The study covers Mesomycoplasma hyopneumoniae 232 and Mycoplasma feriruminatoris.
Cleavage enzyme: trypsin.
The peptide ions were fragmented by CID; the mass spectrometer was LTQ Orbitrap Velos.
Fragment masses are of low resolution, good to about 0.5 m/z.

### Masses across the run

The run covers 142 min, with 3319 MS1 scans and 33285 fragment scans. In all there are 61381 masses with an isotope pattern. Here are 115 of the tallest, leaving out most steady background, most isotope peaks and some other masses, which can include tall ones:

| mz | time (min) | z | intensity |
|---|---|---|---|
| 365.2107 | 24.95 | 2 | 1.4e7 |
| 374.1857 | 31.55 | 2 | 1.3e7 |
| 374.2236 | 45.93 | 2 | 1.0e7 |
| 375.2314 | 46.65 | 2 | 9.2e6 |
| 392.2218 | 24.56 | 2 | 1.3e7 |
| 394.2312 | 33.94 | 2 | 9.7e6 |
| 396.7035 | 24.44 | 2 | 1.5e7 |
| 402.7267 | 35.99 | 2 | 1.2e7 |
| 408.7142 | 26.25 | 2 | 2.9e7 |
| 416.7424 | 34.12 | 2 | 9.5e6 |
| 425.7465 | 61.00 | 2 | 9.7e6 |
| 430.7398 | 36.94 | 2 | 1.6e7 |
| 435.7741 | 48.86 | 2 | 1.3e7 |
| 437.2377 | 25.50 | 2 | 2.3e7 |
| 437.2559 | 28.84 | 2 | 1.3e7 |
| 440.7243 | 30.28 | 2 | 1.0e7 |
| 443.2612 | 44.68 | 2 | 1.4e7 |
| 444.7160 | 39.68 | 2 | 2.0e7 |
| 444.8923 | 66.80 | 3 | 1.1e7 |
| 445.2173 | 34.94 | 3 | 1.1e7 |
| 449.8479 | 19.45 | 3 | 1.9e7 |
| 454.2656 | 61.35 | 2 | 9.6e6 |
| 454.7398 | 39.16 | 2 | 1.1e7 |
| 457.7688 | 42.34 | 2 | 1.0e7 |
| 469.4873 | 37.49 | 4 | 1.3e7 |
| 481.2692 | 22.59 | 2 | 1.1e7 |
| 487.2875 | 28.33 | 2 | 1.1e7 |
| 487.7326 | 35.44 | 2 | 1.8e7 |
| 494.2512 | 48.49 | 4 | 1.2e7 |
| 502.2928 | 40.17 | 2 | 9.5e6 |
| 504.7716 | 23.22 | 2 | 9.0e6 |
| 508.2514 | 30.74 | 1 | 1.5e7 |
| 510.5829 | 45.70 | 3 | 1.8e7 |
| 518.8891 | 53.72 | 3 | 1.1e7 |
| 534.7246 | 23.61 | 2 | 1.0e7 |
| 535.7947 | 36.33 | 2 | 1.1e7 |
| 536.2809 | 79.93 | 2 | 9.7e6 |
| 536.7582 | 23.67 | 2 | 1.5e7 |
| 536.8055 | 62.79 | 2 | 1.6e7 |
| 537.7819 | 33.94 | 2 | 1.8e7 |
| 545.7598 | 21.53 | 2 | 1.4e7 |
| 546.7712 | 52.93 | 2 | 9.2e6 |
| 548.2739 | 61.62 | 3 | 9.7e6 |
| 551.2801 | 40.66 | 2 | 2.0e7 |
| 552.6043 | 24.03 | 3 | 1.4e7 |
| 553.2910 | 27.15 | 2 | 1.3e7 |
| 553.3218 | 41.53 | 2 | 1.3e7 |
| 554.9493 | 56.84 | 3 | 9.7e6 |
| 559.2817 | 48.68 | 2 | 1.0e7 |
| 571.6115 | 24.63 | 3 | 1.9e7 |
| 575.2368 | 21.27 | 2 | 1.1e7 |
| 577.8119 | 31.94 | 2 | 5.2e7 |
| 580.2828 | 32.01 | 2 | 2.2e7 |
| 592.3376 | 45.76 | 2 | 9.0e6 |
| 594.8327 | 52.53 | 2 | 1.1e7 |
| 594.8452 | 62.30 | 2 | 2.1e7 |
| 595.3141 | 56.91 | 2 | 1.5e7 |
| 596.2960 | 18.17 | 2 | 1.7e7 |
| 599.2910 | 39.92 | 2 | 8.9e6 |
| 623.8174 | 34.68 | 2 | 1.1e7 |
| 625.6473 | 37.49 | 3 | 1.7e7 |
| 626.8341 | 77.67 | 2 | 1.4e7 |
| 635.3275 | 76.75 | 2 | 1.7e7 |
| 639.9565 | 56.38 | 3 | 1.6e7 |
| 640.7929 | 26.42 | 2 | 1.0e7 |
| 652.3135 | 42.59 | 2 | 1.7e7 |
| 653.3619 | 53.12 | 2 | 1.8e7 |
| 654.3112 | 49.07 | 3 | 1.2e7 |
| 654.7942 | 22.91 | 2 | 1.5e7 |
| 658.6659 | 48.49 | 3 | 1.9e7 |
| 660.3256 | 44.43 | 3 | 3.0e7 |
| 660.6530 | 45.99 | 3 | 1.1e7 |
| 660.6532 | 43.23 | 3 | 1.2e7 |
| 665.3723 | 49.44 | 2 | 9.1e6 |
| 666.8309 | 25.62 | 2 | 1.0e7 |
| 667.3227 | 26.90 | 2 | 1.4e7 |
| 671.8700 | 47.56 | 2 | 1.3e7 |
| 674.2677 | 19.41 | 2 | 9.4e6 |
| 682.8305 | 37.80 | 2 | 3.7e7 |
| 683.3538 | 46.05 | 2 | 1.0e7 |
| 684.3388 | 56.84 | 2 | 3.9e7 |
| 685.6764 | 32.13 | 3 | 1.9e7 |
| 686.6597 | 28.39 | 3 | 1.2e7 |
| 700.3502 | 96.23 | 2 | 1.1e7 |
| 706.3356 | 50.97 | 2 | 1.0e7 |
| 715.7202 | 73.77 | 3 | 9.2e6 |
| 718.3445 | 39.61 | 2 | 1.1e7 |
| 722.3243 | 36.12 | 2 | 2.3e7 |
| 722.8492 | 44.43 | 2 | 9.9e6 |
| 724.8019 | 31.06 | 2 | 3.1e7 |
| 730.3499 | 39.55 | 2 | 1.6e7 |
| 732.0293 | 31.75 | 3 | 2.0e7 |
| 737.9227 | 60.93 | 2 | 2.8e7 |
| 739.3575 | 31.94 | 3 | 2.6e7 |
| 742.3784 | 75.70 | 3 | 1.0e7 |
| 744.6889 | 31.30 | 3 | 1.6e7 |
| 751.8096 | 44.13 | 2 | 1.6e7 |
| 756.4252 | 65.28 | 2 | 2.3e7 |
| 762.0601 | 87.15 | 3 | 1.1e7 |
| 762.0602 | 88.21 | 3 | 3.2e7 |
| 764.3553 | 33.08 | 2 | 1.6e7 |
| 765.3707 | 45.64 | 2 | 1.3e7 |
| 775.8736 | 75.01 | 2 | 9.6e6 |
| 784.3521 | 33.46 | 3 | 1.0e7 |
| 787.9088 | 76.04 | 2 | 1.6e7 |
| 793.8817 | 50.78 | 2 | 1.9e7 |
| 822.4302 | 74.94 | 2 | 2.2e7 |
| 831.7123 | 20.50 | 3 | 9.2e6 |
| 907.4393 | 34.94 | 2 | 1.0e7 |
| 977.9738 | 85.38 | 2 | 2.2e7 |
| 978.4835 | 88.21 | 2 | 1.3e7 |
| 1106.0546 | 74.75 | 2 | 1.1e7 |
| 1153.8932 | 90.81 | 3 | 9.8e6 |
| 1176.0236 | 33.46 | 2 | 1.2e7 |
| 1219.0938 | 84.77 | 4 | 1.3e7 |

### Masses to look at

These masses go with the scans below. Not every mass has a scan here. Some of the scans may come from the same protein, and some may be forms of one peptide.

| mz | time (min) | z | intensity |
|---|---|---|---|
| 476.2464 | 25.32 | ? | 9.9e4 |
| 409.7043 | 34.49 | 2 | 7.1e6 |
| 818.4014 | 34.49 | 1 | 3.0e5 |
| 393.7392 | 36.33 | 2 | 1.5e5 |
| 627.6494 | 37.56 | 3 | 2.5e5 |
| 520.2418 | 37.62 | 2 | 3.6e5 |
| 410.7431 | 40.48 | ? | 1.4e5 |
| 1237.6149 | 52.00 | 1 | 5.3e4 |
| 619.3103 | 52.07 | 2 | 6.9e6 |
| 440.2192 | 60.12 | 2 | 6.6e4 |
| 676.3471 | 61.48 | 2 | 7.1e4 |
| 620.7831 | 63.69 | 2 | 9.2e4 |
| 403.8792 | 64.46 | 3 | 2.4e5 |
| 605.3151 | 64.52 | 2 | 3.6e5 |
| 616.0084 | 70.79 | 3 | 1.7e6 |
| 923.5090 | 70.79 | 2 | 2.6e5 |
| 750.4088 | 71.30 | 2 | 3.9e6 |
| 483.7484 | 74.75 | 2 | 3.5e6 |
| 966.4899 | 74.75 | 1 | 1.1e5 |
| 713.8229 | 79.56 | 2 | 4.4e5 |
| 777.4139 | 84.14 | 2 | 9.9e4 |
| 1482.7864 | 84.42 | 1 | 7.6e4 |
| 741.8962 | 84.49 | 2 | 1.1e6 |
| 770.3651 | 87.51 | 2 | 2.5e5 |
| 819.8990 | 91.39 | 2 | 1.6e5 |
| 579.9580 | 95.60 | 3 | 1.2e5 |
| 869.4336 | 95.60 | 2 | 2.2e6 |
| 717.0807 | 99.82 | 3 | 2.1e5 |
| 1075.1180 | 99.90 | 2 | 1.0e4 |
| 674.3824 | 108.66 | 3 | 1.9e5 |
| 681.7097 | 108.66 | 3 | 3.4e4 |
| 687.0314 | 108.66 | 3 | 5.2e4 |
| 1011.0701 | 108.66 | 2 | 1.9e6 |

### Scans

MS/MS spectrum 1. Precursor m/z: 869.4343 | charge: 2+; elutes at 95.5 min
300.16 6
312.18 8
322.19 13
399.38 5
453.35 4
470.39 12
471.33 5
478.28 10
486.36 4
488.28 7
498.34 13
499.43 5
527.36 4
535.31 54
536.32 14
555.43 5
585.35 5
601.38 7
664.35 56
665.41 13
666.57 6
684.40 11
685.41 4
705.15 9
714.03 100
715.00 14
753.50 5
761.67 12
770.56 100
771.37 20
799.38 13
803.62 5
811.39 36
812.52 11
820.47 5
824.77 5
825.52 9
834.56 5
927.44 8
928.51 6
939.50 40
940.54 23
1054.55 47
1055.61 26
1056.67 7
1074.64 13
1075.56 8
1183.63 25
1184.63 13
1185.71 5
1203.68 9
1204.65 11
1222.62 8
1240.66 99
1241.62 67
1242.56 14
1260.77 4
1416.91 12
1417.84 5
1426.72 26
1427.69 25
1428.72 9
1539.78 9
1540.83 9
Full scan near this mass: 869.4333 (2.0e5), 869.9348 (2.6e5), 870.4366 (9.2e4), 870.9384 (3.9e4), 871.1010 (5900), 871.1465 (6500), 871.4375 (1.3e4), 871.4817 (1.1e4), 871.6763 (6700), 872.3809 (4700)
Annotation: 312.18 is b3, 322.19 is y2, 470.39 is a4 or y9^2+, 478.28 is y4, 498.34 is b4, 499.43 is b4 13C, 527.36 is a5, 535.31 is y5, 536.32 is y5 13C, 555.43 is b5, 664.35 is y6, 665.41 is y6 13C, 684.40 is b6, 685.41 is b6 13C, 714.03 is y13^2+, 770.56 is y14^2+, 799.38 is b7, 811.39 is y7, 812.52 is y7 13C, 927.44 is b9, 928.51 is b9 13C, 939.50 is y9, 940.54 is y9 13C, 1054.55 is y10, 1055.61 is y10 13C, 1074.64 is b10, 1075.56 is b10 13C, 1183.63 is y11, 1184.63 is y11 13C, 1203.68 is b11, 1222.62 is y12-H2O, 1240.66 is y12, 1241.62 is y12 13C, 1260.77 is b12, 1426.72 is y13, 1427.69 is y13 13C, 1539.78 is y14, 1540.83 is y14 13C
Proposed peptide: VVLWGEDAGFEGGVFR
P(correct): 99%

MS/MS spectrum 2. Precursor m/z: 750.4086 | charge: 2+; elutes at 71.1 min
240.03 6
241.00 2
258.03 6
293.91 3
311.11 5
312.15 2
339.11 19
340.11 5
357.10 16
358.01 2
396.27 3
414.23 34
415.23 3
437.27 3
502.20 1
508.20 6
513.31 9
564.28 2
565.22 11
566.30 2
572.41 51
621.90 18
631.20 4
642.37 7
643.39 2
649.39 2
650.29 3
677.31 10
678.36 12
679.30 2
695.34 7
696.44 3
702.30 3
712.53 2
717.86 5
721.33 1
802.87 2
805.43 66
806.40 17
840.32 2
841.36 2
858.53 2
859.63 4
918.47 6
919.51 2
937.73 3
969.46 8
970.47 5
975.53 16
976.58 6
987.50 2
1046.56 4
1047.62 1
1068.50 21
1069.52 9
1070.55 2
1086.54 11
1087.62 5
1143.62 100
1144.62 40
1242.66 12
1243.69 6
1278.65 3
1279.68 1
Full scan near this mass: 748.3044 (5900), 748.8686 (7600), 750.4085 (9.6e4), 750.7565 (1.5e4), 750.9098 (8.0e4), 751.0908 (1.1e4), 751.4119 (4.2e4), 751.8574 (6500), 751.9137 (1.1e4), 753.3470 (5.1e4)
Annotation: 240.03 is b2-H2O, 258.03 is b2, 339.11 is b3-H2O, 357.10 is b3, 358.01 is b3 13C, 396.27 is y4-H2O, 414.23 is y4, 415.23 is y4 13C, 437.27 is b4-NH3, 508.20 is b5-NH3, 513.31 is y5, 564.28 is b6-H2O, 565.22 is b6-NH3, 566.30 is b6-NH3 13C, 572.41 is y11^2+, 621.90 is y12^2+, 642.37 is y6, 643.39 is y6 13C, 677.31 is b7-H2O, 678.36 is b7-NH3, 679.30 is b7-NH3 13C, 695.34 is b7, 696.44 is b7 13C, 805.43 is y7, 806.40 is y7 13C, 840.32 is b8-H2O, 918.47 is y8, 919.51 is y8 13C, 969.46 is b9-H2O, 975.53 is y9, 976.58 is y9 13C, 987.50 is b9, 1046.56 is y10, 1047.62 is y10 13C, 1068.50 is b10-H2O, 1086.54 is b10, 1087.62 is b10 13C, 1143.62 is y11, 1144.62 is y11 13C, 1242.66 is y12, 1243.69 is y12 13C, 1278.65 is b12-H2O
Proposed peptide: QEVPAGIYEVPIGK
P(correct): 99%

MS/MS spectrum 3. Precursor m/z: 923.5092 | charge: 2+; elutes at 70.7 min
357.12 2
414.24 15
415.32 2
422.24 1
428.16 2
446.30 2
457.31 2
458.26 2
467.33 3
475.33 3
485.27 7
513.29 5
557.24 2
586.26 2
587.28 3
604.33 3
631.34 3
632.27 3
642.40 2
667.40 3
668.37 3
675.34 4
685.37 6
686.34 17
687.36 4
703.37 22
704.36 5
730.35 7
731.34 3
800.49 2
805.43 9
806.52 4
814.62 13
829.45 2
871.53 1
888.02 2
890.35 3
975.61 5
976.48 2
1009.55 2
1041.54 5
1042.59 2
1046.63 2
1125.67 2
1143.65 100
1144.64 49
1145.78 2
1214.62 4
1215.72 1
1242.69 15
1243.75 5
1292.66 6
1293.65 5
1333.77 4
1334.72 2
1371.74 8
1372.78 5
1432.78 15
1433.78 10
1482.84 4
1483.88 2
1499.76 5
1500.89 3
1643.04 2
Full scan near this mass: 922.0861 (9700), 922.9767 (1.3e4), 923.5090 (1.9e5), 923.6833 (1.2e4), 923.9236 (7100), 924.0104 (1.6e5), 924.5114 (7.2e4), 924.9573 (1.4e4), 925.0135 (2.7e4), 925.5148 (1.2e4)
Relative to scan 2, the neutral mass is about 346.20 Da heavier. Recurring here: that scan's y4, y5, y6, y7, y9, y10, y11 and y12. Shifted by that mass: that scan's b2 to 604.33 (b5 here), b3 to 703.37 (b6 here), b7 to 1041.54 (b10 here), b9 to 1333.77 (b12 here), b10 to 1432.78 (b13 here).
Annotation: 414.24 is y4, 415.32 is y4 13C, 457.31 is b4-H2O, 475.33 is b4, 513.29 is y5, 586.26 is b5-H2O, 587.28 is b5-NH3, 604.33 is b5, 642.40 is y6, 675.34 is a6, 685.37 is b6-H2O, 686.34 is b6-NH3, 687.36 is b6-NH3 13C, 703.37 is b6, 704.36 is b6 13C, 800.49 is b7, 805.43 is y7, 806.52 is y7 13C, 814.62 is y15^2+, 871.53 is b8, 888.02 is y16^2+, 975.61 is y9, 976.48 is y9 13C, 1041.54 is b10, 1042.59 is b10 13C, 1046.63 is y10, 1143.65 is y11, 1144.64 is y11 13C, 1242.69 is y12, 1243.75 is y12 13C, 1333.77 is b12, 1334.72 is b12 13C, 1371.74 is y13, 1372.78 is y13 13C, 1432.78 is b13, 1433.78 is b13 13C, 1482.84 is y14-NH3, 1483.88 is y14-NH3 13C, 1499.76 is y14, 1500.89 is y14 13C
Proposed peptide: AFKQEVPAGIYEVPIGK
P(correct): 99%

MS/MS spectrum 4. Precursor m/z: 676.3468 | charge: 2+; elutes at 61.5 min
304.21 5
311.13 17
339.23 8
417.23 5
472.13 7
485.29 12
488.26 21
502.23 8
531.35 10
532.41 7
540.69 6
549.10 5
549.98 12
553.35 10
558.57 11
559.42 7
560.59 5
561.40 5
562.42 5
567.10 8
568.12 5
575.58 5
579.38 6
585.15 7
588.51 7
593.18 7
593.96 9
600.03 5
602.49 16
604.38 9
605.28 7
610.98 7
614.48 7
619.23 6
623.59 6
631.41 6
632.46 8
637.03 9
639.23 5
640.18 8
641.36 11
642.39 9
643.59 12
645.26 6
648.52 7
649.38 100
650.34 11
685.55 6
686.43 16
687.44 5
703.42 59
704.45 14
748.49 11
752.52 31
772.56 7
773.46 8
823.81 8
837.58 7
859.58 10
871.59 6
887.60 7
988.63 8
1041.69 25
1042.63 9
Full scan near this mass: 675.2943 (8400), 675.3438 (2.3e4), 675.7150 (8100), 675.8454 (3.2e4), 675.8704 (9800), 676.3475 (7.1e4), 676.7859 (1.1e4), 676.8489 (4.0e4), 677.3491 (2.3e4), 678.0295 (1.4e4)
Against scan 3, this peptide measures about 494.32 Da lighter. Recurring here: that scan's b5, b6, b8 and b10. Moved by the same mass: scan 3's y7 to 311.13 (y2 here), y11 to 649.38 (y6 here), y12 to 748.49 (y7 here).
Annotation: 311.13 is y2, 604.38 is b5, 631.41 is y6-H2O, 649.38 is y6, 650.34 is y6 13C, 686.43 is b6-NH3, 687.44 is b6-NH3 13C, 703.42 is b6, 704.45 is b6 13C, 748.49 is y7, 871.59 is b8, 1041.69 is b10, 1042.63 is b10 13C
Proposed peptide: AFKQEVPAGIYE
P(correct): 99%

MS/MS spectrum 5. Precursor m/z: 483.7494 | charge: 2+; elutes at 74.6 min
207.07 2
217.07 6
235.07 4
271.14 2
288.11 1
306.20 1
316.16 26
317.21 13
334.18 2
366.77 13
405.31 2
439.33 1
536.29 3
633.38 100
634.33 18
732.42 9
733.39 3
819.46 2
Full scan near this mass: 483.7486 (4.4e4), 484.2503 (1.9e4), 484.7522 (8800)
Annotation: 207.07 is a2, 217.07 is b2-H2O, 235.07 is b2, 316.16 is b3-H2O, 334.18 is b3, 366.77 is y6^2+, 405.31 is y3, 536.29 is y4, 633.38 is y5, 634.33 is y5 13C, 732.42 is y6, 733.39 is y6 13C, 819.46 is y7
Proposed peptide: FSVPMVMR
P(correct): 99%

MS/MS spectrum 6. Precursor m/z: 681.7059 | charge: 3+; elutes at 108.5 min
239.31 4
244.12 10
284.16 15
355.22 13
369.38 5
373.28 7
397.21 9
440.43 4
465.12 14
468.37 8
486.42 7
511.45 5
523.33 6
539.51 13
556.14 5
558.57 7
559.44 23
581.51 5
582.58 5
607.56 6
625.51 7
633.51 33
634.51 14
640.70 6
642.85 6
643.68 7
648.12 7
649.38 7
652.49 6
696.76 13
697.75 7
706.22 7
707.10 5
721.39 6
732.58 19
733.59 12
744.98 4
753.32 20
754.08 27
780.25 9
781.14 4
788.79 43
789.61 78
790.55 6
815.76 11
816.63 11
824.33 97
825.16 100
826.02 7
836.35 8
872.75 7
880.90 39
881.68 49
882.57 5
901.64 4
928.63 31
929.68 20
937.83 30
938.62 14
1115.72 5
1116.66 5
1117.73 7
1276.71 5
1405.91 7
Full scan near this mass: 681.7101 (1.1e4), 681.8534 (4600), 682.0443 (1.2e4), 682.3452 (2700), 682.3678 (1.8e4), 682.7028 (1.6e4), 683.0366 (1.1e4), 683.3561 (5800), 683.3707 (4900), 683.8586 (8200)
Annotation: nothing assigned
Proposed peptide: none found

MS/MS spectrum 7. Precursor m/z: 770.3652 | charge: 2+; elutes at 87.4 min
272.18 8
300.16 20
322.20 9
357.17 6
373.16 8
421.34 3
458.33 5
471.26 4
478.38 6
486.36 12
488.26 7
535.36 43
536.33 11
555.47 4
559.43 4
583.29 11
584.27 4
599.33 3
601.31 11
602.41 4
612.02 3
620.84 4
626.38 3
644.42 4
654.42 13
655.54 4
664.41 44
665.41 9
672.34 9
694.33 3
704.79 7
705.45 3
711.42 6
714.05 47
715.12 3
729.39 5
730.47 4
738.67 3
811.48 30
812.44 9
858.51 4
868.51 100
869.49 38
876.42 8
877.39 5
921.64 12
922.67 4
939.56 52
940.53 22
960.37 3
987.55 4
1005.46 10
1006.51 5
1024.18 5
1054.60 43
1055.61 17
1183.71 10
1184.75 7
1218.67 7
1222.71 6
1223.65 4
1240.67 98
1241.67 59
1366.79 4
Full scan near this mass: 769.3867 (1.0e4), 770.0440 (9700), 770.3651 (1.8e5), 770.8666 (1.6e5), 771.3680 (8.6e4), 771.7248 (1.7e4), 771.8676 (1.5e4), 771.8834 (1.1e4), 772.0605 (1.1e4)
Relative to scan 1, this peptide measures about 198.14 Da lighter. The peaks in common include that scan's y5, y6, y7, y9, y10, y11, y12 and y13^2+. Shifted by that mass: that scan's b4 to 300.16 (b2 here), b5 to 357.17 (b3 here), b6 to 486.36 (b4 here), b7 to 601.31 (b5 here), b9 to 729.39 (b7 here).
Annotation: 272.18 is a2, 300.16 is b2, 322.20 is y2, 357.17 is b3, 421.34 is y3, 458.33 is a4, 478.38 is y4, 486.36 is b4, 535.36 is y5, 536.33 is y5 13C, 583.29 is b5-H2O, 601.31 is b5, 602.41 is b5 13C, 620.84 is y12^2+, 644.42 is a6, 654.42 is b6-H2O, 655.54 is b6-H2O 13C, 664.41 is y6, 665.41 is y6 13C, 672.34 is b6, 711.42 is b7-H2O, 714.05 is y13^2+, 729.39 is b7, 811.48 is y7, 812.44 is y7 13C, 858.51 is b8-H2O, 868.51 is y8, 869.49 is y8 13C, 876.42 is b8, 877.39 is b8 13C, 939.56 is y9, 940.53 is y9 13C, 987.55 is b9-H2O, 1005.46 is b9, 1006.51 is b9 13C, 1054.60 is y10, 1055.61 is y10 13C, 1183.71 is y11, 1184.75 is y11 13C, 1218.67 is b12, 1222.71 is y12-H2O, 1240.67 is y12, 1241.67 is y12 13C
Proposed peptide: LWGEDAGFEGGVFR
P(correct): 99%

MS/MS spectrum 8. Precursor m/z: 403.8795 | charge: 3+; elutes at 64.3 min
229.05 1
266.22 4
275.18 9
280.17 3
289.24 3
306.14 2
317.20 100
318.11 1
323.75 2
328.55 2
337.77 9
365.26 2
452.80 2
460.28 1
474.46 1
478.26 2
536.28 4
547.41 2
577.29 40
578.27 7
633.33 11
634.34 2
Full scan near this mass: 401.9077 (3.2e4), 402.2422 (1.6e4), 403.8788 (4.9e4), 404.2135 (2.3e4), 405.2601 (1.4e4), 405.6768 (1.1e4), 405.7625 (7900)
Relative to scan 5, the neutral mass is about 243.13 Da heavier. Recurring here: that scan's y4 and y5. Moved by the same mass: scan 5's b2 to 478.26 (b4 here), b3 to 577.29 (b5 here).
Annotation: 280.17 is b5-H2O^2+, 306.14 is y2, 317.20 is y5^2+, 337.77 is b6^2+, 452.80 is b8^2+, 478.26 is b4, 536.28 is y4, 577.29 is b5, 578.27 is b5 13C, 633.33 is y5, 634.34 is y5 13C
Proposed peptide: SRFSVPMVMR
P(correct): 90%

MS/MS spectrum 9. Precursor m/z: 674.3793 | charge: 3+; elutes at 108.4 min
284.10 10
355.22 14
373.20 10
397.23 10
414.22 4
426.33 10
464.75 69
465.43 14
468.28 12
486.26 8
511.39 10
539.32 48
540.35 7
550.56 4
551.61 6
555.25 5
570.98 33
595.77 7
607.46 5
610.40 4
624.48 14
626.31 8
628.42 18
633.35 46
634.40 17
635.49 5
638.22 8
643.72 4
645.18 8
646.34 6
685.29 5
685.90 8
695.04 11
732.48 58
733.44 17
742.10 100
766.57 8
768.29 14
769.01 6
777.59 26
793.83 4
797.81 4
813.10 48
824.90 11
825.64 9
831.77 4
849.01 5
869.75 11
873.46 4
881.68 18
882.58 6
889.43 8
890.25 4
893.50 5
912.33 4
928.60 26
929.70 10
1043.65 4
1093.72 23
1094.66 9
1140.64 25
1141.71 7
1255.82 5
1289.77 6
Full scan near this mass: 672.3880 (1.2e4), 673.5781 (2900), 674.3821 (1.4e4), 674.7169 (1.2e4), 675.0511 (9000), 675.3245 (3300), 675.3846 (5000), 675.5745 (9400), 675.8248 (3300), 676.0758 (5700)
Annotation: 284.10 is b3, 355.22 is y3-H2O, 373.20 is y3, 397.23 is b4, 464.75 is y8^2+, 468.28 is b5, 486.26 is y4, 511.39 is a6, 539.32 is b6, 540.35 is b6 13C, 570.98 is y10^2+, 595.77 is b12^2+, 624.48 is a7, 628.42 is y11^2+, 633.35 is y5, 685.29 is y12^2+, 695.04 is b14^2+, 732.48 is y6, 733.44 is y6 13C, 742.10 is y13^2+, 766.57 is b8, 768.29 is b15^2+ or y14-H2O^2+, 777.59 is y14^2+, 813.10 is y15^2+, 824.90 is b16^2+, 869.75 is y16^2+, 889.43 is b17^2+, 928.60 is y8, 929.70 is y8 13C, 1043.65 is y9, 1093.72 is b11, 1094.66 is b11 13C, 1140.64 is y10, 1141.71 is y10 13C, 1289.77 is b13
Proposed peptide: GLLIAAINDPDPVVFLEPK
P(correct): 99%

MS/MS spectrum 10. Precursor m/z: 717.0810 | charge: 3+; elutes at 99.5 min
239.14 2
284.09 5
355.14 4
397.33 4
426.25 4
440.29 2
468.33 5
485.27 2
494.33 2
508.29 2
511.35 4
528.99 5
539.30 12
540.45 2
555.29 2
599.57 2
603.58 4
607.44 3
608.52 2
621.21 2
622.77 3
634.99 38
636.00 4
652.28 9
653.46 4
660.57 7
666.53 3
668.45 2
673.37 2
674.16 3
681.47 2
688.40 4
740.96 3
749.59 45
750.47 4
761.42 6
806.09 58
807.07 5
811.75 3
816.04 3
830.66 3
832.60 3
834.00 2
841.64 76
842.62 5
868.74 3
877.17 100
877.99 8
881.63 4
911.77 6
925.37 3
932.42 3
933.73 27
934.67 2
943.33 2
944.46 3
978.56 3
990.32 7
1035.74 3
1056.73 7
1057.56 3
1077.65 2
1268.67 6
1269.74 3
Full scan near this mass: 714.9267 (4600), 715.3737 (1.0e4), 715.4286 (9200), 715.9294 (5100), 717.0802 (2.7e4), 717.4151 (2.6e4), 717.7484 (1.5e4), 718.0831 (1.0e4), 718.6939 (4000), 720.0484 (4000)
Against scan 9, the neutral mass is about 128.11 Da heavier. Recurring here: scan 9's b3, b4, b5 and b6. Shifted by that mass, divided by the ion's charge: that scan's y5 to 761.42 (y6 here), y8 to 1056.73 (y9 here), y10 to 1268.67 (y11 here), y10^2+ to 634.99 (y11^2+ here), y12^2+ to 749.59 (y13^2+ here).
Annotation: 284.09 is b3, 397.33 is b4, 468.33 is b5, 539.30 is b6, 540.45 is b6 13C, 634.99 is y11^2+, 652.28 is b7, 653.46 is b7 13C, 749.59 is y13^2+, 761.42 is y6, 806.09 is y14^2+, 841.64 is y15^2+, 877.17 is y16^2+, 933.73 is y17^2+, 978.56 is b10, 1056.73 is y9, 1057.56 is y9 13C, 1268.67 is y11, 1269.74 is y11 13C
Proposed peptide: GLLIAAINDPDPVVFLEPKK
P(correct): 99%

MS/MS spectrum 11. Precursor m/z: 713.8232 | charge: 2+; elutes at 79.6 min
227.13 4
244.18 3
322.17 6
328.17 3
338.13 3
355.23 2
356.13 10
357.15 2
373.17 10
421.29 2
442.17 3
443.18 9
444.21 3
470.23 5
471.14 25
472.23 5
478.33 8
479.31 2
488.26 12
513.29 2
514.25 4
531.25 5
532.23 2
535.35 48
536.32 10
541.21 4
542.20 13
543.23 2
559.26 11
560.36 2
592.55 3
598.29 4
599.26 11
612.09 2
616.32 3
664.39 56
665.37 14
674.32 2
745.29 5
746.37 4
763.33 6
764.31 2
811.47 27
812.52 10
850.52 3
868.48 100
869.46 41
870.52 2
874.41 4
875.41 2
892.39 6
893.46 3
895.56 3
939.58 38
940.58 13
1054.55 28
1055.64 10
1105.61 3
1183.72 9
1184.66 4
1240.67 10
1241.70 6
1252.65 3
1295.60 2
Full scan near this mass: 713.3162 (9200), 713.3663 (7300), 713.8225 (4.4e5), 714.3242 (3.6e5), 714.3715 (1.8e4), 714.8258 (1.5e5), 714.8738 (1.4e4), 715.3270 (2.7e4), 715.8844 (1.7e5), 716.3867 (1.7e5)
Against scan 7, this peptide measures about 113.08 Da lighter. The peaks in common include scan 7's y5, y6, y7, y8, y9, y10, y11 and y12. Moved by the same mass: scan 7's b3 to 244.18 (b2 here), b4 to 373.17 (b3 here), b5 to 488.26 (b4 here), b6 to 559.26 (b5 here), b7 to 616.32 (b6 here).
Annotation: 227.13 is b2-NH3, 244.18 is b2, 322.17 is y2, 355.23 is b3-H2O, 356.13 is b3-NH3, 357.15 is b3-NH3 13C, 373.17 is b3, 421.29 is y3, 470.23 is b4-H2O, 478.33 is y4, 479.31 is y4 13C, 488.26 is b4, 531.25 is a5, 535.35 is y5, 536.32 is y5 13C, 541.21 is b5-H2O, 542.20 is b5-NH3, 543.23 is b5-NH3 13C, 559.26 is b5, 560.36 is b5 13C, 598.29 is b6-H2O, 599.26 is b6-NH3, 616.32 is b6, 664.39 is y6, 665.37 is y6 13C, 745.29 is b7-H2O, 763.33 is b7, 764.31 is b7 13C, 811.47 is y7, 812.52 is y7 13C, 850.52 is y8-H2O, 868.48 is y8, 869.46 is y8 13C, 874.41 is b8-H2O, 875.41 is b8-H2O 13C, 892.39 is b8, 893.46 is b8 13C, 939.58 is y9, 940.58 is y9 13C, 1054.55 is y10, 1055.64 is y10 13C, 1105.61 is b11, 1183.72 is y11, 1184.66 is y11 13C, 1240.67 is y12, 1241.70 is y12 13C, 1252.65 is b12
Proposed peptide: WGEDAGFEGGVFR
P(correct): 99%

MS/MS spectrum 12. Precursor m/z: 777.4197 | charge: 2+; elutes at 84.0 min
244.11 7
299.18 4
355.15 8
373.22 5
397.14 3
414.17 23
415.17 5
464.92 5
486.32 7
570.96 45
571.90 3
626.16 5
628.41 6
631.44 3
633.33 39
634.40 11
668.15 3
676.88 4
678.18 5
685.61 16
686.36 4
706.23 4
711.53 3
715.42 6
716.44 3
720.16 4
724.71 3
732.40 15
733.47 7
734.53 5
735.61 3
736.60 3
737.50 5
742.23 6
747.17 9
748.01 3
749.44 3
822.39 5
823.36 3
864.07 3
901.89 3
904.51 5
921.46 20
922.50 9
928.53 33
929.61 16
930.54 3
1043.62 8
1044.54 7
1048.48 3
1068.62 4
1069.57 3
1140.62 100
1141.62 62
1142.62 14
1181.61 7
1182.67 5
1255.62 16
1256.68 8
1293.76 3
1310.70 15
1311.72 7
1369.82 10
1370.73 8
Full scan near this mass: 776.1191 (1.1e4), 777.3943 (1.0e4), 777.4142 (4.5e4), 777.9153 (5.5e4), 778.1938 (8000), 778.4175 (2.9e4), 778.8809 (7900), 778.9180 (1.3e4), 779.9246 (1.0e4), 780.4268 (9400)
Relative to scan 9, the neutral mass is about 467.29 Da lighter. Shared peaks include scan 9's y6, y8, y8^2+, y9, y10, y10^2+, y11^2+ and y12^2+. Shifted by that mass: that scan's b8 to 299.18 (b3 here), b11 to 626.16 (b6 here), b13 to 822.39 (b8 here).
Annotation: 244.11 is y2, 299.18 is b3, 355.15 is y3-H2O, 373.22 is y3, 397.14 is b4-NH3, 414.17 is b4, 415.17 is b4 13C, 464.92 is y8^2+, 486.32 is y4, 570.96 is y10^2+, 626.16 is b6, 628.41 is y11^2+, 633.33 is y5, 634.40 is y5 13C, 685.61 is y12^2+, 706.23 is b7-NH3, 715.42 is y6-NH3, 716.44 is y6-NH3 13C, 732.40 is y6, 733.47 is y6 13C, 822.39 is b8, 823.36 is b8 13C, 904.51 is b9-NH3, 921.46 is b9, 922.50 is b9 13C, 928.53 is y8, 929.61 is y8 13C, 1043.62 is y9, 1068.62 is b10, 1069.57 is b10 13C, 1140.62 is y10, 1141.62 is y10 13C, 1181.61 is b11, 1182.67 is b11 13C, 1255.62 is y11, 1256.68 is y11 13C, 1310.70 is b12, 1311.72 is b12 13C, 1369.82 is y12, 1370.73 is y12 13C
Proposed peptide: AINDPDPVVFLEPK
P(correct): 99%

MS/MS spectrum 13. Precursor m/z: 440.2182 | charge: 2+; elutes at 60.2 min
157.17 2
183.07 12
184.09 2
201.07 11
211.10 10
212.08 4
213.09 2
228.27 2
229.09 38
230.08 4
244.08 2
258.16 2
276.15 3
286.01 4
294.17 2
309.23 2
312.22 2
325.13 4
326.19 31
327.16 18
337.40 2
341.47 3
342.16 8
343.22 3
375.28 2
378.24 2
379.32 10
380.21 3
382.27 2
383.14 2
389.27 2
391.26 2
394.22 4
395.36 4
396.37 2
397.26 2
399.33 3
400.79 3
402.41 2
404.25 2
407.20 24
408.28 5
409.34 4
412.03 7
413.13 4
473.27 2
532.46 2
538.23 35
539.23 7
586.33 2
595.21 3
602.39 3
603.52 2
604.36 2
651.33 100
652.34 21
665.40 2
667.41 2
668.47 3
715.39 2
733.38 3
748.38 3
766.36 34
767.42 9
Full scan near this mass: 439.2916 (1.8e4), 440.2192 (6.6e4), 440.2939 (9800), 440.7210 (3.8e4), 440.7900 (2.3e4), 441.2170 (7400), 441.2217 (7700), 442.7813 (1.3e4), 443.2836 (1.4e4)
Annotation: 201.07 is a2, 211.10 is b2-H2O, 229.09 is b2, 258.16 is y2-H2O, 276.15 is y2, 326.19 is y5^2+, 342.16 is b3, 407.20 is y3, 408.28 is y3 13C, 473.27 is b4, 538.23 is y4, 539.23 is y4 13C, 651.33 is y5, 652.34 is y5 13C, 733.38 is b6, 748.38 is y6-H2O, 766.36 is y6, 767.42 is y6 13C
Proposed peptide: LDLMMEK
P(correct): 99%

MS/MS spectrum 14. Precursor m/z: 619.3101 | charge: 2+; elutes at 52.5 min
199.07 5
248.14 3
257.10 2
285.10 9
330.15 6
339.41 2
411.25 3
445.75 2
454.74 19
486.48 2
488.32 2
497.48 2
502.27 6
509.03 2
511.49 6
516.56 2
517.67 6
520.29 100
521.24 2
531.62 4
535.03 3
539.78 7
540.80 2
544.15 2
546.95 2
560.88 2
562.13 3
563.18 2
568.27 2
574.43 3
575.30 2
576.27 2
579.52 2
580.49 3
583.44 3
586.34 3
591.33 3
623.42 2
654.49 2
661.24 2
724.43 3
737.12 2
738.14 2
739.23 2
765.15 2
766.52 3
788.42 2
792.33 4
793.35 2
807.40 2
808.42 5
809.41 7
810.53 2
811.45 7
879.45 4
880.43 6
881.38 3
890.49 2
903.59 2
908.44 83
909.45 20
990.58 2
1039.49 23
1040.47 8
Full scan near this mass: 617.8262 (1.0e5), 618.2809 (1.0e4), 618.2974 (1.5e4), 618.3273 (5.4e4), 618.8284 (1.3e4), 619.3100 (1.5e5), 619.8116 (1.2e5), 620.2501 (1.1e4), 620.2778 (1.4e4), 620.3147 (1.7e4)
Annotation: 199.07 is b2, 248.14 is y2, 330.15 is b3, 454.74 is y8^2+, 520.29 is y9^2+, 623.42 is y5, 724.43 is y6, 811.45 is y7, 908.44 is y8, 909.45 is y8 13C, 990.58 is b9, 1039.49 is y9, 1040.47 is y9 13C
Proposed peptide: VVMPSTPYDTK
P(correct): 98%

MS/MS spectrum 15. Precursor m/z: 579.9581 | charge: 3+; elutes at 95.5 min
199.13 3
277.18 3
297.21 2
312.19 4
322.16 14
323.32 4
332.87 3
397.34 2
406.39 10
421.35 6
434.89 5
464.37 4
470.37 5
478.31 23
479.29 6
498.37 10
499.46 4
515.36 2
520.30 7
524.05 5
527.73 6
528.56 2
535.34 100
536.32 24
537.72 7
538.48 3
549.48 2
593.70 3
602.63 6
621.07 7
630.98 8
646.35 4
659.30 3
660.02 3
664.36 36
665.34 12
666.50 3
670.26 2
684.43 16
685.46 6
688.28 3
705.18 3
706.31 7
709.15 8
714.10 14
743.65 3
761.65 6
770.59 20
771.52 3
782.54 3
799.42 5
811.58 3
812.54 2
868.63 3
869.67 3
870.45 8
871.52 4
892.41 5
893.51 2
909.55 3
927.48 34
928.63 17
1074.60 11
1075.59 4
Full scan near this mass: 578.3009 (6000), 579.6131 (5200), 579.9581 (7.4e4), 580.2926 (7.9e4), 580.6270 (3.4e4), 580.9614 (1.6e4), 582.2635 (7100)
The same neutral mass as scan 1, at another charge and at about the same time. Recurring here: that scan's b9, b10, y2, y4, y5, y6, y13^2+ and y14^2+.
Annotation: 199.13 is b2, 312.19 is b3, 322.16 is y2, 406.39 is y7^2+, 421.35 is y3, 434.89 is y8^2+, 464.37 is b9^2+, 478.31 is y4, 479.29 is y4 13C, 498.37 is b4, 499.46 is b4 13C, 535.34 is y5, 536.32 is y5 13C, 630.98 is b12^2+, 646.35 is y6-H2O, 659.30 is b13^2+, 664.36 is y6, 665.34 is y6 13C, 684.43 is b6, 685.46 is b6 13C, 714.10 is y13^2+, 770.59 is y14^2+, 799.42 is b7, 870.45 is b8, 871.52 is b8 13C, 927.48 is b9, 928.63 is b9 13C, 1074.60 is b10, 1075.59 is b10 13C
Proposed peptide: VVLWGEDAGFEGGVFR
P(correct): 99%

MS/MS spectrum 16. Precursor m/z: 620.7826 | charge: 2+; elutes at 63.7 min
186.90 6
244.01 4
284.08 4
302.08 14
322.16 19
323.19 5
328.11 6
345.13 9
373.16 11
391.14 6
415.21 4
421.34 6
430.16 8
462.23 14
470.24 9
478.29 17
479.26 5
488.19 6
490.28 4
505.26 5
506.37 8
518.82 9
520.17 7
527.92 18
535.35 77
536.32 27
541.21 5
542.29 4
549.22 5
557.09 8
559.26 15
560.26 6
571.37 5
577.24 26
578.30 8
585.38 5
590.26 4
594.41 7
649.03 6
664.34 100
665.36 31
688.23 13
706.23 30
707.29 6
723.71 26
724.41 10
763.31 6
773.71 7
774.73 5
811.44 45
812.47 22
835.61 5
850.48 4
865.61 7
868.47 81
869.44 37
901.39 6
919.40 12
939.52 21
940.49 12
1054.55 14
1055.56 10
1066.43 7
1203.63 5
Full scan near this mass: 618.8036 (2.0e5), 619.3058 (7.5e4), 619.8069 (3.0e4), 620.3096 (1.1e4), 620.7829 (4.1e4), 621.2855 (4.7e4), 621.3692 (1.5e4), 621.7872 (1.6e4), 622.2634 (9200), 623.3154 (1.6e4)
Compared with scan 11, this peptide measures about 186.08 Da lighter. The peaks in common include that scan's y3, y4, y5, y6, y7, y8, y9 and y10. Shifted by that mass: scan 11's b4 to 302.08 (b3 here), b5 to 373.16 (b4 here), b6 to 430.16 (b5 here), b7 to 577.24 (b6 here), b8 to 706.23 (b7 here).
Annotation: 284.08 is b3-H2O, 302.08 is b3, 322.16 is y2, 345.13 is a4, 373.16 is b4, 421.34 is y3, 430.16 is b5, 470.24 is y9^2+, 478.29 is y4, 479.26 is y4 13C, 518.82 is y10-H2O^2+, 527.92 is y10^2+, 535.35 is y5, 536.32 is y5 13C, 549.22 is a6, 559.26 is b6-H2O, 577.24 is b6, 578.30 is b6 13C, 664.34 is y6, 665.36 is y6 13C, 688.23 is b7-H2O, 706.23 is b7, 707.29 is b7 13C, 763.31 is b8, 811.44 is y7, 812.47 is y7 13C, 850.48 is y8-H2O, 868.47 is y8, 869.44 is y8 13C, 901.39 is b10-H2O, 919.40 is b10, 939.52 is y9, 940.49 is y9 13C, 1054.55 is y10, 1055.56 is y10 13C, 1066.43 is b11
Proposed peptide: GEDAGFEGGVFR
P(correct): 99%

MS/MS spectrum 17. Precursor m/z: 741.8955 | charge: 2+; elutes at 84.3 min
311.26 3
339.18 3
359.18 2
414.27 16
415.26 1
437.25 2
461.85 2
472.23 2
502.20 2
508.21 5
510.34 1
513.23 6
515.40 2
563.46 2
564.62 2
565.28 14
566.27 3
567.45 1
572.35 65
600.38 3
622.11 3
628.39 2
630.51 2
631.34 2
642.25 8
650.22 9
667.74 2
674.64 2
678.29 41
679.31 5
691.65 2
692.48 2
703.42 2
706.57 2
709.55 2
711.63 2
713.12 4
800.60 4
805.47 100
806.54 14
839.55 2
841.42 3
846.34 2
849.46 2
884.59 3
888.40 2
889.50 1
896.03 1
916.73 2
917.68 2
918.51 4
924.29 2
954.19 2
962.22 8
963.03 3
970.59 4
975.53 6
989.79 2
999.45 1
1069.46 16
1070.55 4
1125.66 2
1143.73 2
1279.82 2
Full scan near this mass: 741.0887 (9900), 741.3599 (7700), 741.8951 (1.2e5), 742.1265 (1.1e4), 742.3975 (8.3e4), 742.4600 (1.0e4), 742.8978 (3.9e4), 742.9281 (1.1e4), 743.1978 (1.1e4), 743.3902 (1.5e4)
Relative to scan 2, the neutral mass is about 17.03 Da lighter. The peaks in common include that scan's y4, y5, y6, y7, y8, y9 and y11^2+. Moved by the same mass: that scan's b7 to 678.29, b10 to 1069.46.
Annotation: 414.27 is y4, 415.26 is y4 13C, 508.21 is b5, 513.23 is y5, 565.28 is b6, 566.27 is b6 13C, 572.35 is y11^2+, 642.25 is y6, 678.29 is b7, 679.31 is b7 13C, 805.47 is y7, 806.54 is y7 13C, 841.42 is b8, 918.51 is y8, 975.53 is y9, 1069.46 is b10, 1070.55 is b10 13C
Proposed peptide: [-17.0265]-QEVPAGIYEVPIGK
P(correct): 99%

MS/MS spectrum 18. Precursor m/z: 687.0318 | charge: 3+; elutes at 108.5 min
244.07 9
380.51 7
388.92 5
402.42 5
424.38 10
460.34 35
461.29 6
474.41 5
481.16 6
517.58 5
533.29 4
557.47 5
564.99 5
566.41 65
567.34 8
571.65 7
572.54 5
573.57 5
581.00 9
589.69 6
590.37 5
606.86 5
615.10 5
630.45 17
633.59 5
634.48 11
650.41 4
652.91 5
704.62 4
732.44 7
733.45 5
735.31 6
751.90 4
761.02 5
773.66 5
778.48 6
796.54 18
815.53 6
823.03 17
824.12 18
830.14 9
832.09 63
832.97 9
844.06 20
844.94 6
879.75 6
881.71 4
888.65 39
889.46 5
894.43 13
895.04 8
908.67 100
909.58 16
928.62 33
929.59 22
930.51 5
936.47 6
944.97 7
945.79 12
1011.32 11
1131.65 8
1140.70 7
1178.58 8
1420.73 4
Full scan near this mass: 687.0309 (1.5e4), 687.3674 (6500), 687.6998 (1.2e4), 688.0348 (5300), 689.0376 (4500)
Compared with scan 9, this peptide measures about 37.96 Da heavier. Recurring here: that scan's y6 and y8. Shifted by that mass, divided by the ion's charge: that scan's b11 to 1131.65, b16^2+ to 844.06, b17^2+ to 908.67, y10 to 1178.58, y13^2+ to 761.02.
Annotation: 244.07 is y2, 566.41 is b11^2+, 581.00 is y10-H2O^2+, 634.48 is b7-H2O, 732.44 is y6, 761.02 is y13^2+, 778.48 is b15-H2O^2+, 796.54 is y14^2+, 823.03 is y15-H2O^2+, 832.09 is y15^2+, 844.06 is b16^2+, 881.71 is b9, 888.65 is y16^2+, 908.67 is b17^2+, 928.62 is y8, 929.59 is y8 13C, 944.97 is y17^2+, 1131.65 is b11, 1178.58 is y10
Proposed peptide: GLLIAAINDPDPVVFLEPK with a calcium ion in place of two protons (+37.947 Da) (unlocalised)
P(correct): 90%

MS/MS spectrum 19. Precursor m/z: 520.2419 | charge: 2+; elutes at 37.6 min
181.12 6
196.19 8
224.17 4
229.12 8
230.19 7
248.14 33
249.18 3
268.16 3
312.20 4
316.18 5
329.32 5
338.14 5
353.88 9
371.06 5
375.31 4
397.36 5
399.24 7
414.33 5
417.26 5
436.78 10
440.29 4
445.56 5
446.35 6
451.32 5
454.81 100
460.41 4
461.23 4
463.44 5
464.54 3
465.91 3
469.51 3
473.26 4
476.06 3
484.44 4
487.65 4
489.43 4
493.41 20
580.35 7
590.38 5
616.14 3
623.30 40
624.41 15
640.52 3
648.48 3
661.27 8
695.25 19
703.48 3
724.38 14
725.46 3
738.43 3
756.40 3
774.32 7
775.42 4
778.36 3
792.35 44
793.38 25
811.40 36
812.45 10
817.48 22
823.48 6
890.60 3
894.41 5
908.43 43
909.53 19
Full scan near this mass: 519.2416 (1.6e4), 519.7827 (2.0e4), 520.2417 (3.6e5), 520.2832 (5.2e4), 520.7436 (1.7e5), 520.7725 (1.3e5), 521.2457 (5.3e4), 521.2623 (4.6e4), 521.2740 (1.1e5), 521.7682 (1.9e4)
Compared with scan 14, the neutral mass is about 198.14 Da lighter. Recurring here: scan 14's y2, y5, y6, y7, y8 and y8^2+. Moved by the same mass: scan 14's b9 to 792.35 (b7 here).
Annotation: 229.12 is b2, 248.14 is y2, 312.20 is y5^2+, 316.18 is b3, 353.88 is y6-H2O^2+, 399.24 is b4-H2O, 417.26 is b4, 454.81 is y8^2+, 623.30 is y5, 624.41 is y5 13C, 724.38 is y6, 725.46 is y6 13C, 774.32 is b7-H2O, 775.42 is b7-H2O 13C, 792.35 is b7, 811.40 is y7, 812.45 is y7 13C, 908.43 is y8, 909.53 is y8 13C
Proposed peptide: MPSTPYDTK
P(correct): 99%

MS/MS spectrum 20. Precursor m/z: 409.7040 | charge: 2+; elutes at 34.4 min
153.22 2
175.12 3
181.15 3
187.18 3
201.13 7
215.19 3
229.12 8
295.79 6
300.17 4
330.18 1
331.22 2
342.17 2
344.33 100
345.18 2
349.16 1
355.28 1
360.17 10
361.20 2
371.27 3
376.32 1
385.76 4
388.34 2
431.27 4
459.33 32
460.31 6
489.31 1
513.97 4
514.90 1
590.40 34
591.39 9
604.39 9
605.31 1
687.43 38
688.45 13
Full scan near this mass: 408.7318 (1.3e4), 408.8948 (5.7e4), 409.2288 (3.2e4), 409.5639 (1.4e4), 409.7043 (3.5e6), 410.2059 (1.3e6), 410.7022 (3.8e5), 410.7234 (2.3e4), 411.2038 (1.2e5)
Annotation: 175.12 is y1, 201.13 is a2, 229.12 is b2, 295.79 is y6^2+, 331.22 is y3, 344.33 is y7^2+, 360.17 is b3, 361.20 is b3 13C, 371.27 is y4-NH3, 431.27 is b4, 459.33 is y5, 590.40 is y6, 591.39 is y6 13C, 687.43 is y7, 688.45 is y7 13C
Proposed peptide: MPMAGGVR
P(correct): 99%

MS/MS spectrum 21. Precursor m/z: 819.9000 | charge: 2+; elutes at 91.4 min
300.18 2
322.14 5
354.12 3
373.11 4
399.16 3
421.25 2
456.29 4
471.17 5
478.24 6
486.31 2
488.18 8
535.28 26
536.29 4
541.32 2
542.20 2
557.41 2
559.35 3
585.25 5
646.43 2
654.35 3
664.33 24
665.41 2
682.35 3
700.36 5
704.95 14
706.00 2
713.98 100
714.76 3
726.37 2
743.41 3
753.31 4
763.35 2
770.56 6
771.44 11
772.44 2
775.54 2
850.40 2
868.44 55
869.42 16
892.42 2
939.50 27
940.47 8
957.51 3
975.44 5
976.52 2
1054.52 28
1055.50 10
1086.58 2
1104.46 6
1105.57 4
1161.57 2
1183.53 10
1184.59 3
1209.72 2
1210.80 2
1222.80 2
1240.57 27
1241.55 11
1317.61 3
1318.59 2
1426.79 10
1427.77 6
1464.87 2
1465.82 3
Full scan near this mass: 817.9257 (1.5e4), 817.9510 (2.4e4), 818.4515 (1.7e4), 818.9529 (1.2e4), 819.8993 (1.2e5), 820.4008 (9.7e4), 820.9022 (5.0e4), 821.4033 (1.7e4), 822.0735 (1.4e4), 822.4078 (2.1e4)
Relative to scan 15, this peptide measures about 99.07 Da lighter. Shared peaks include that scan's y2, y3, y4, y5, y6, y13^2+ and y14^2+. Moved by the same mass: that scan's b4 to 399.16 (b3 here), b6 to 585.25 (b5 here), b7 to 700.36 (b6 here), b8 to 771.44 (b7 here), b10 to 975.44 (b9 here).
Annotation: 322.14 is y2, 399.16 is b3, 421.25 is y3, 456.29 is b4, 478.24 is y4, 535.28 is y5, 536.29 is y5 13C, 585.25 is b5, 664.33 is y6, 665.41 is y6 13C, 682.35 is b6-H2O, 700.36 is b6, 704.95 is y13-H2O^2+, 713.98 is y13^2+, 743.41 is a7, 753.31 is b7-H2O, 770.56 is y14^2+, 771.44 is b7, 772.44 is b7 13C, 850.40 is y8-H2O, 868.44 is y8, 869.42 is y8 13C, 939.50 is y9, 940.47 is y9 13C, 957.51 is b9-H2O, 975.44 is b9, 976.52 is b9 13C, 1054.52 is y10, 1055.50 is y10 13C, 1086.58 is b10-H2O, 1104.46 is b10, 1105.57 is b10 13C, 1161.57 is b11, 1183.53 is y11, 1184.59 is y11 13C, 1240.57 is y12, 1241.55 is y12 13C, 1317.61 is b13, 1318.59 is b13 13C, 1426.79 is y13, 1427.77 is y13 13C
Proposed peptide: VLWGEDAGFEGGVFR
P(correct): 99%

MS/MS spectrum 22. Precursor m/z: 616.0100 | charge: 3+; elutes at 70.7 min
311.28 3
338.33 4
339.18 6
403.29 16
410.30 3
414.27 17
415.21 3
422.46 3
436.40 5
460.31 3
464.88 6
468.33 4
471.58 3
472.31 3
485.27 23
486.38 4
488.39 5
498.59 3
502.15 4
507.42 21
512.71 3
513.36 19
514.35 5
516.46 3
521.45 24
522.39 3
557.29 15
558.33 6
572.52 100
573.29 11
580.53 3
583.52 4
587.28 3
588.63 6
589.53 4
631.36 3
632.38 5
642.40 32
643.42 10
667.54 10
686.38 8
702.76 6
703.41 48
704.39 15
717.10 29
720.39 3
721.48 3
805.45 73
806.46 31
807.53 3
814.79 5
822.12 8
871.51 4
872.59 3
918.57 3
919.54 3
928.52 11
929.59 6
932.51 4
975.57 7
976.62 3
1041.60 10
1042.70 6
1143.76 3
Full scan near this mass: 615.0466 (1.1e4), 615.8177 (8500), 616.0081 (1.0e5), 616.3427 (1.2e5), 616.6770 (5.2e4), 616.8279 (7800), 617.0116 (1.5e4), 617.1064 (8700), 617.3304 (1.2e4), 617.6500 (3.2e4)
The same neutral mass as scan 3, in a different charge state and at about the same time. Shared peaks include that scan's b8, b10, y4, y5, y6, y7, y9 and y11.
Annotation: 403.29 is y7^2+, 414.27 is y4, 415.21 is y4 13C, 436.40 is b8^2+, 464.88 is b9^2+, 488.39 is y9^2+, 513.36 is y5, 514.35 is y5 13C, 521.45 is b10^2+, 572.52 is y11^2+, 587.28 is b5-NH3, 642.40 is y6, 643.42 is y6 13C, 667.54 is b12^2+, 703.41 is b6, 704.39 is b6 13C, 717.10 is b13^2+, 805.45 is y7, 806.46 is y7 13C, 822.12 is b15^2+, 871.51 is b8, 918.57 is y8, 928.52 is b9, 929.59 is b9 13C, 975.57 is y9, 976.62 is y9 13C, 1041.60 is b10, 1042.70 is b10 13C, 1143.76 is y11
Proposed peptide: AFKQEVPAGIYEVPIGK
P(correct): 99%

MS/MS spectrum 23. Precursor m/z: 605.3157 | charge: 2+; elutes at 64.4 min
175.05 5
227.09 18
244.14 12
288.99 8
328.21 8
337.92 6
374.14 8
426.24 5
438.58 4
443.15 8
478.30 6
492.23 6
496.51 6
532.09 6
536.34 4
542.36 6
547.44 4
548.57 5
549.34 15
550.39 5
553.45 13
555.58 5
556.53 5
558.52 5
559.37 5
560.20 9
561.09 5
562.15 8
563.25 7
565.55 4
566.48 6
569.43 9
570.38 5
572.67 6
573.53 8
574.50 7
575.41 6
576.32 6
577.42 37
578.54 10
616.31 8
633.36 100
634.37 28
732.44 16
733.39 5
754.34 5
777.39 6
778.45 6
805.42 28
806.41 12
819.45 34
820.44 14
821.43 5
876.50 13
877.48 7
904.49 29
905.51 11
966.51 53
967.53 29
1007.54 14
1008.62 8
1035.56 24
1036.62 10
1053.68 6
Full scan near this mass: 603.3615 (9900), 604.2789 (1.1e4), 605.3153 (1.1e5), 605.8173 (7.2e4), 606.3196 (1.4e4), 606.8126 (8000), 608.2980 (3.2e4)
The same neutral mass as scan 8, in a different charge state and at about the same time. Shared peaks include that scan's b4, b5, y4 and y5.
Annotation: 175.05 is y1, 227.09 is b2-NH3, 244.14 is b2, 374.14 is b3-NH3, 478.30 is b4, 536.34 is y4, 549.34 is a5, 577.42 is b5, 578.54 is b5 13C, 616.31 is y5-NH3, 633.36 is y5, 634.37 is y5 13C, 732.44 is y6, 733.39 is y6 13C, 777.39 is a7, 805.42 is b7, 806.41 is b7 13C, 819.45 is y7, 820.44 is y7 13C, 876.50 is a8, 904.49 is b8, 905.51 is b8 13C, 966.51 is y8, 967.53 is y8 13C, 1007.54 is a9, 1035.56 is b9, 1036.62 is b9 13C
Proposed peptide: SRFSVPMVMR
P(correct): 99%

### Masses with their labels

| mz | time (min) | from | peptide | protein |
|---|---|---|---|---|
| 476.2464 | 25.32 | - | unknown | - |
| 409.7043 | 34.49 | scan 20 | MPMAGGVR | pdhB |
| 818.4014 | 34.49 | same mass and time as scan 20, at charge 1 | MPMAGGVR | pdhB |
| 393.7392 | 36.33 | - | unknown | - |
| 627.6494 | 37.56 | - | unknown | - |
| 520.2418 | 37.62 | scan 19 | MPSTPYDTK | pdhB |
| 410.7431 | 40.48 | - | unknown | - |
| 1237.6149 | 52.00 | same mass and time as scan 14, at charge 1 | VVMPSTPYDTK | pdhB |
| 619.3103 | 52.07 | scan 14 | VVMPSTPYDTK | pdhB |
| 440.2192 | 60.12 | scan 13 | LDLMMEK | pdhB |
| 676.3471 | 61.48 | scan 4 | AFKQEVPAGIYE | pdhB |
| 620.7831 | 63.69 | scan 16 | GEDAGFEGGVFR | pdhB |
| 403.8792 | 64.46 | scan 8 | SRFSVPMVMR | pdhB |
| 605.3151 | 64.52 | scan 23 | SRFSVPMVMR | pdhB |
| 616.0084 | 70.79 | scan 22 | AFKQEVPAGIYEVPIGK | pdhB |
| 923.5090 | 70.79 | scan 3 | AFKQEVPAGIYEVPIGK | pdhB |
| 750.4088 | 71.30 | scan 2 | QEVPAGIYEVPIGK | pdhB |
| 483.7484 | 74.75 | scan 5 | FSVPMVMR | pdhB |
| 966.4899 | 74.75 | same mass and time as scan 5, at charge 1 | FSVPMVMR | pdhB |
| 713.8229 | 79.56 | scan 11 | WGEDAGFEGGVFR | pdhB |
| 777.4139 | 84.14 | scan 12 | AINDPDPVVFLEPK | pdhB |
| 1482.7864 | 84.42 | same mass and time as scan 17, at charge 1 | [-17.0265]-QEVPAGIYEVPIGK | pdhB |
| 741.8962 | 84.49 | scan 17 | [-17.0265]-QEVPAGIYEVPIGK | pdhB |
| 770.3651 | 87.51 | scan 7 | LWGEDAGFEGGVFR | pdhB |
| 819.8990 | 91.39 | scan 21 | VLWGEDAGFEGGVFR | pdhB |
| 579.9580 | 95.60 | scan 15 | VVLWGEDAGFEGGVFR | pdhB |
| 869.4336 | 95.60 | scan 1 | VVLWGEDAGFEGGVFR | pdhB |
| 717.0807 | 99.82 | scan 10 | GLLIAAINDPDPVVFLEPKK | pdhB |
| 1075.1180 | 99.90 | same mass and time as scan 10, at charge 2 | GLLIAAINDPDPVVFLEPKK | pdhB |
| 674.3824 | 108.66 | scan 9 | GLLIAAINDPDPVVFLEPK | pdhB |
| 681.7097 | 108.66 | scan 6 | unknown | - |
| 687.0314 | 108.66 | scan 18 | GLLIAAINDPDPVVFLEPK with a calcium ion in place of two protons (+37.947 Da) (unlocalised) | pdhB |
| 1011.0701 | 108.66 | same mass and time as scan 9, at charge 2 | GLLIAAINDPDPVVFLEPK | pdhB |

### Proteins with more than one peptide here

- Scans 1, 2, 3, 4, 5, 7, 8, 9, 10, 11, 12, 13, 14, 15, 16, 17, 18, 19, 20, 21, 22 and 23: 17 peptides of Pyruvate dehydrogenase (Lipoamide) e1-beta chain (pdhB, Q601D8, Mesomycoplasma hyopneumoniae). These scans cover residues 19-25, 29-44, 112-129, 150-180 and 184-200 of its 334 residues.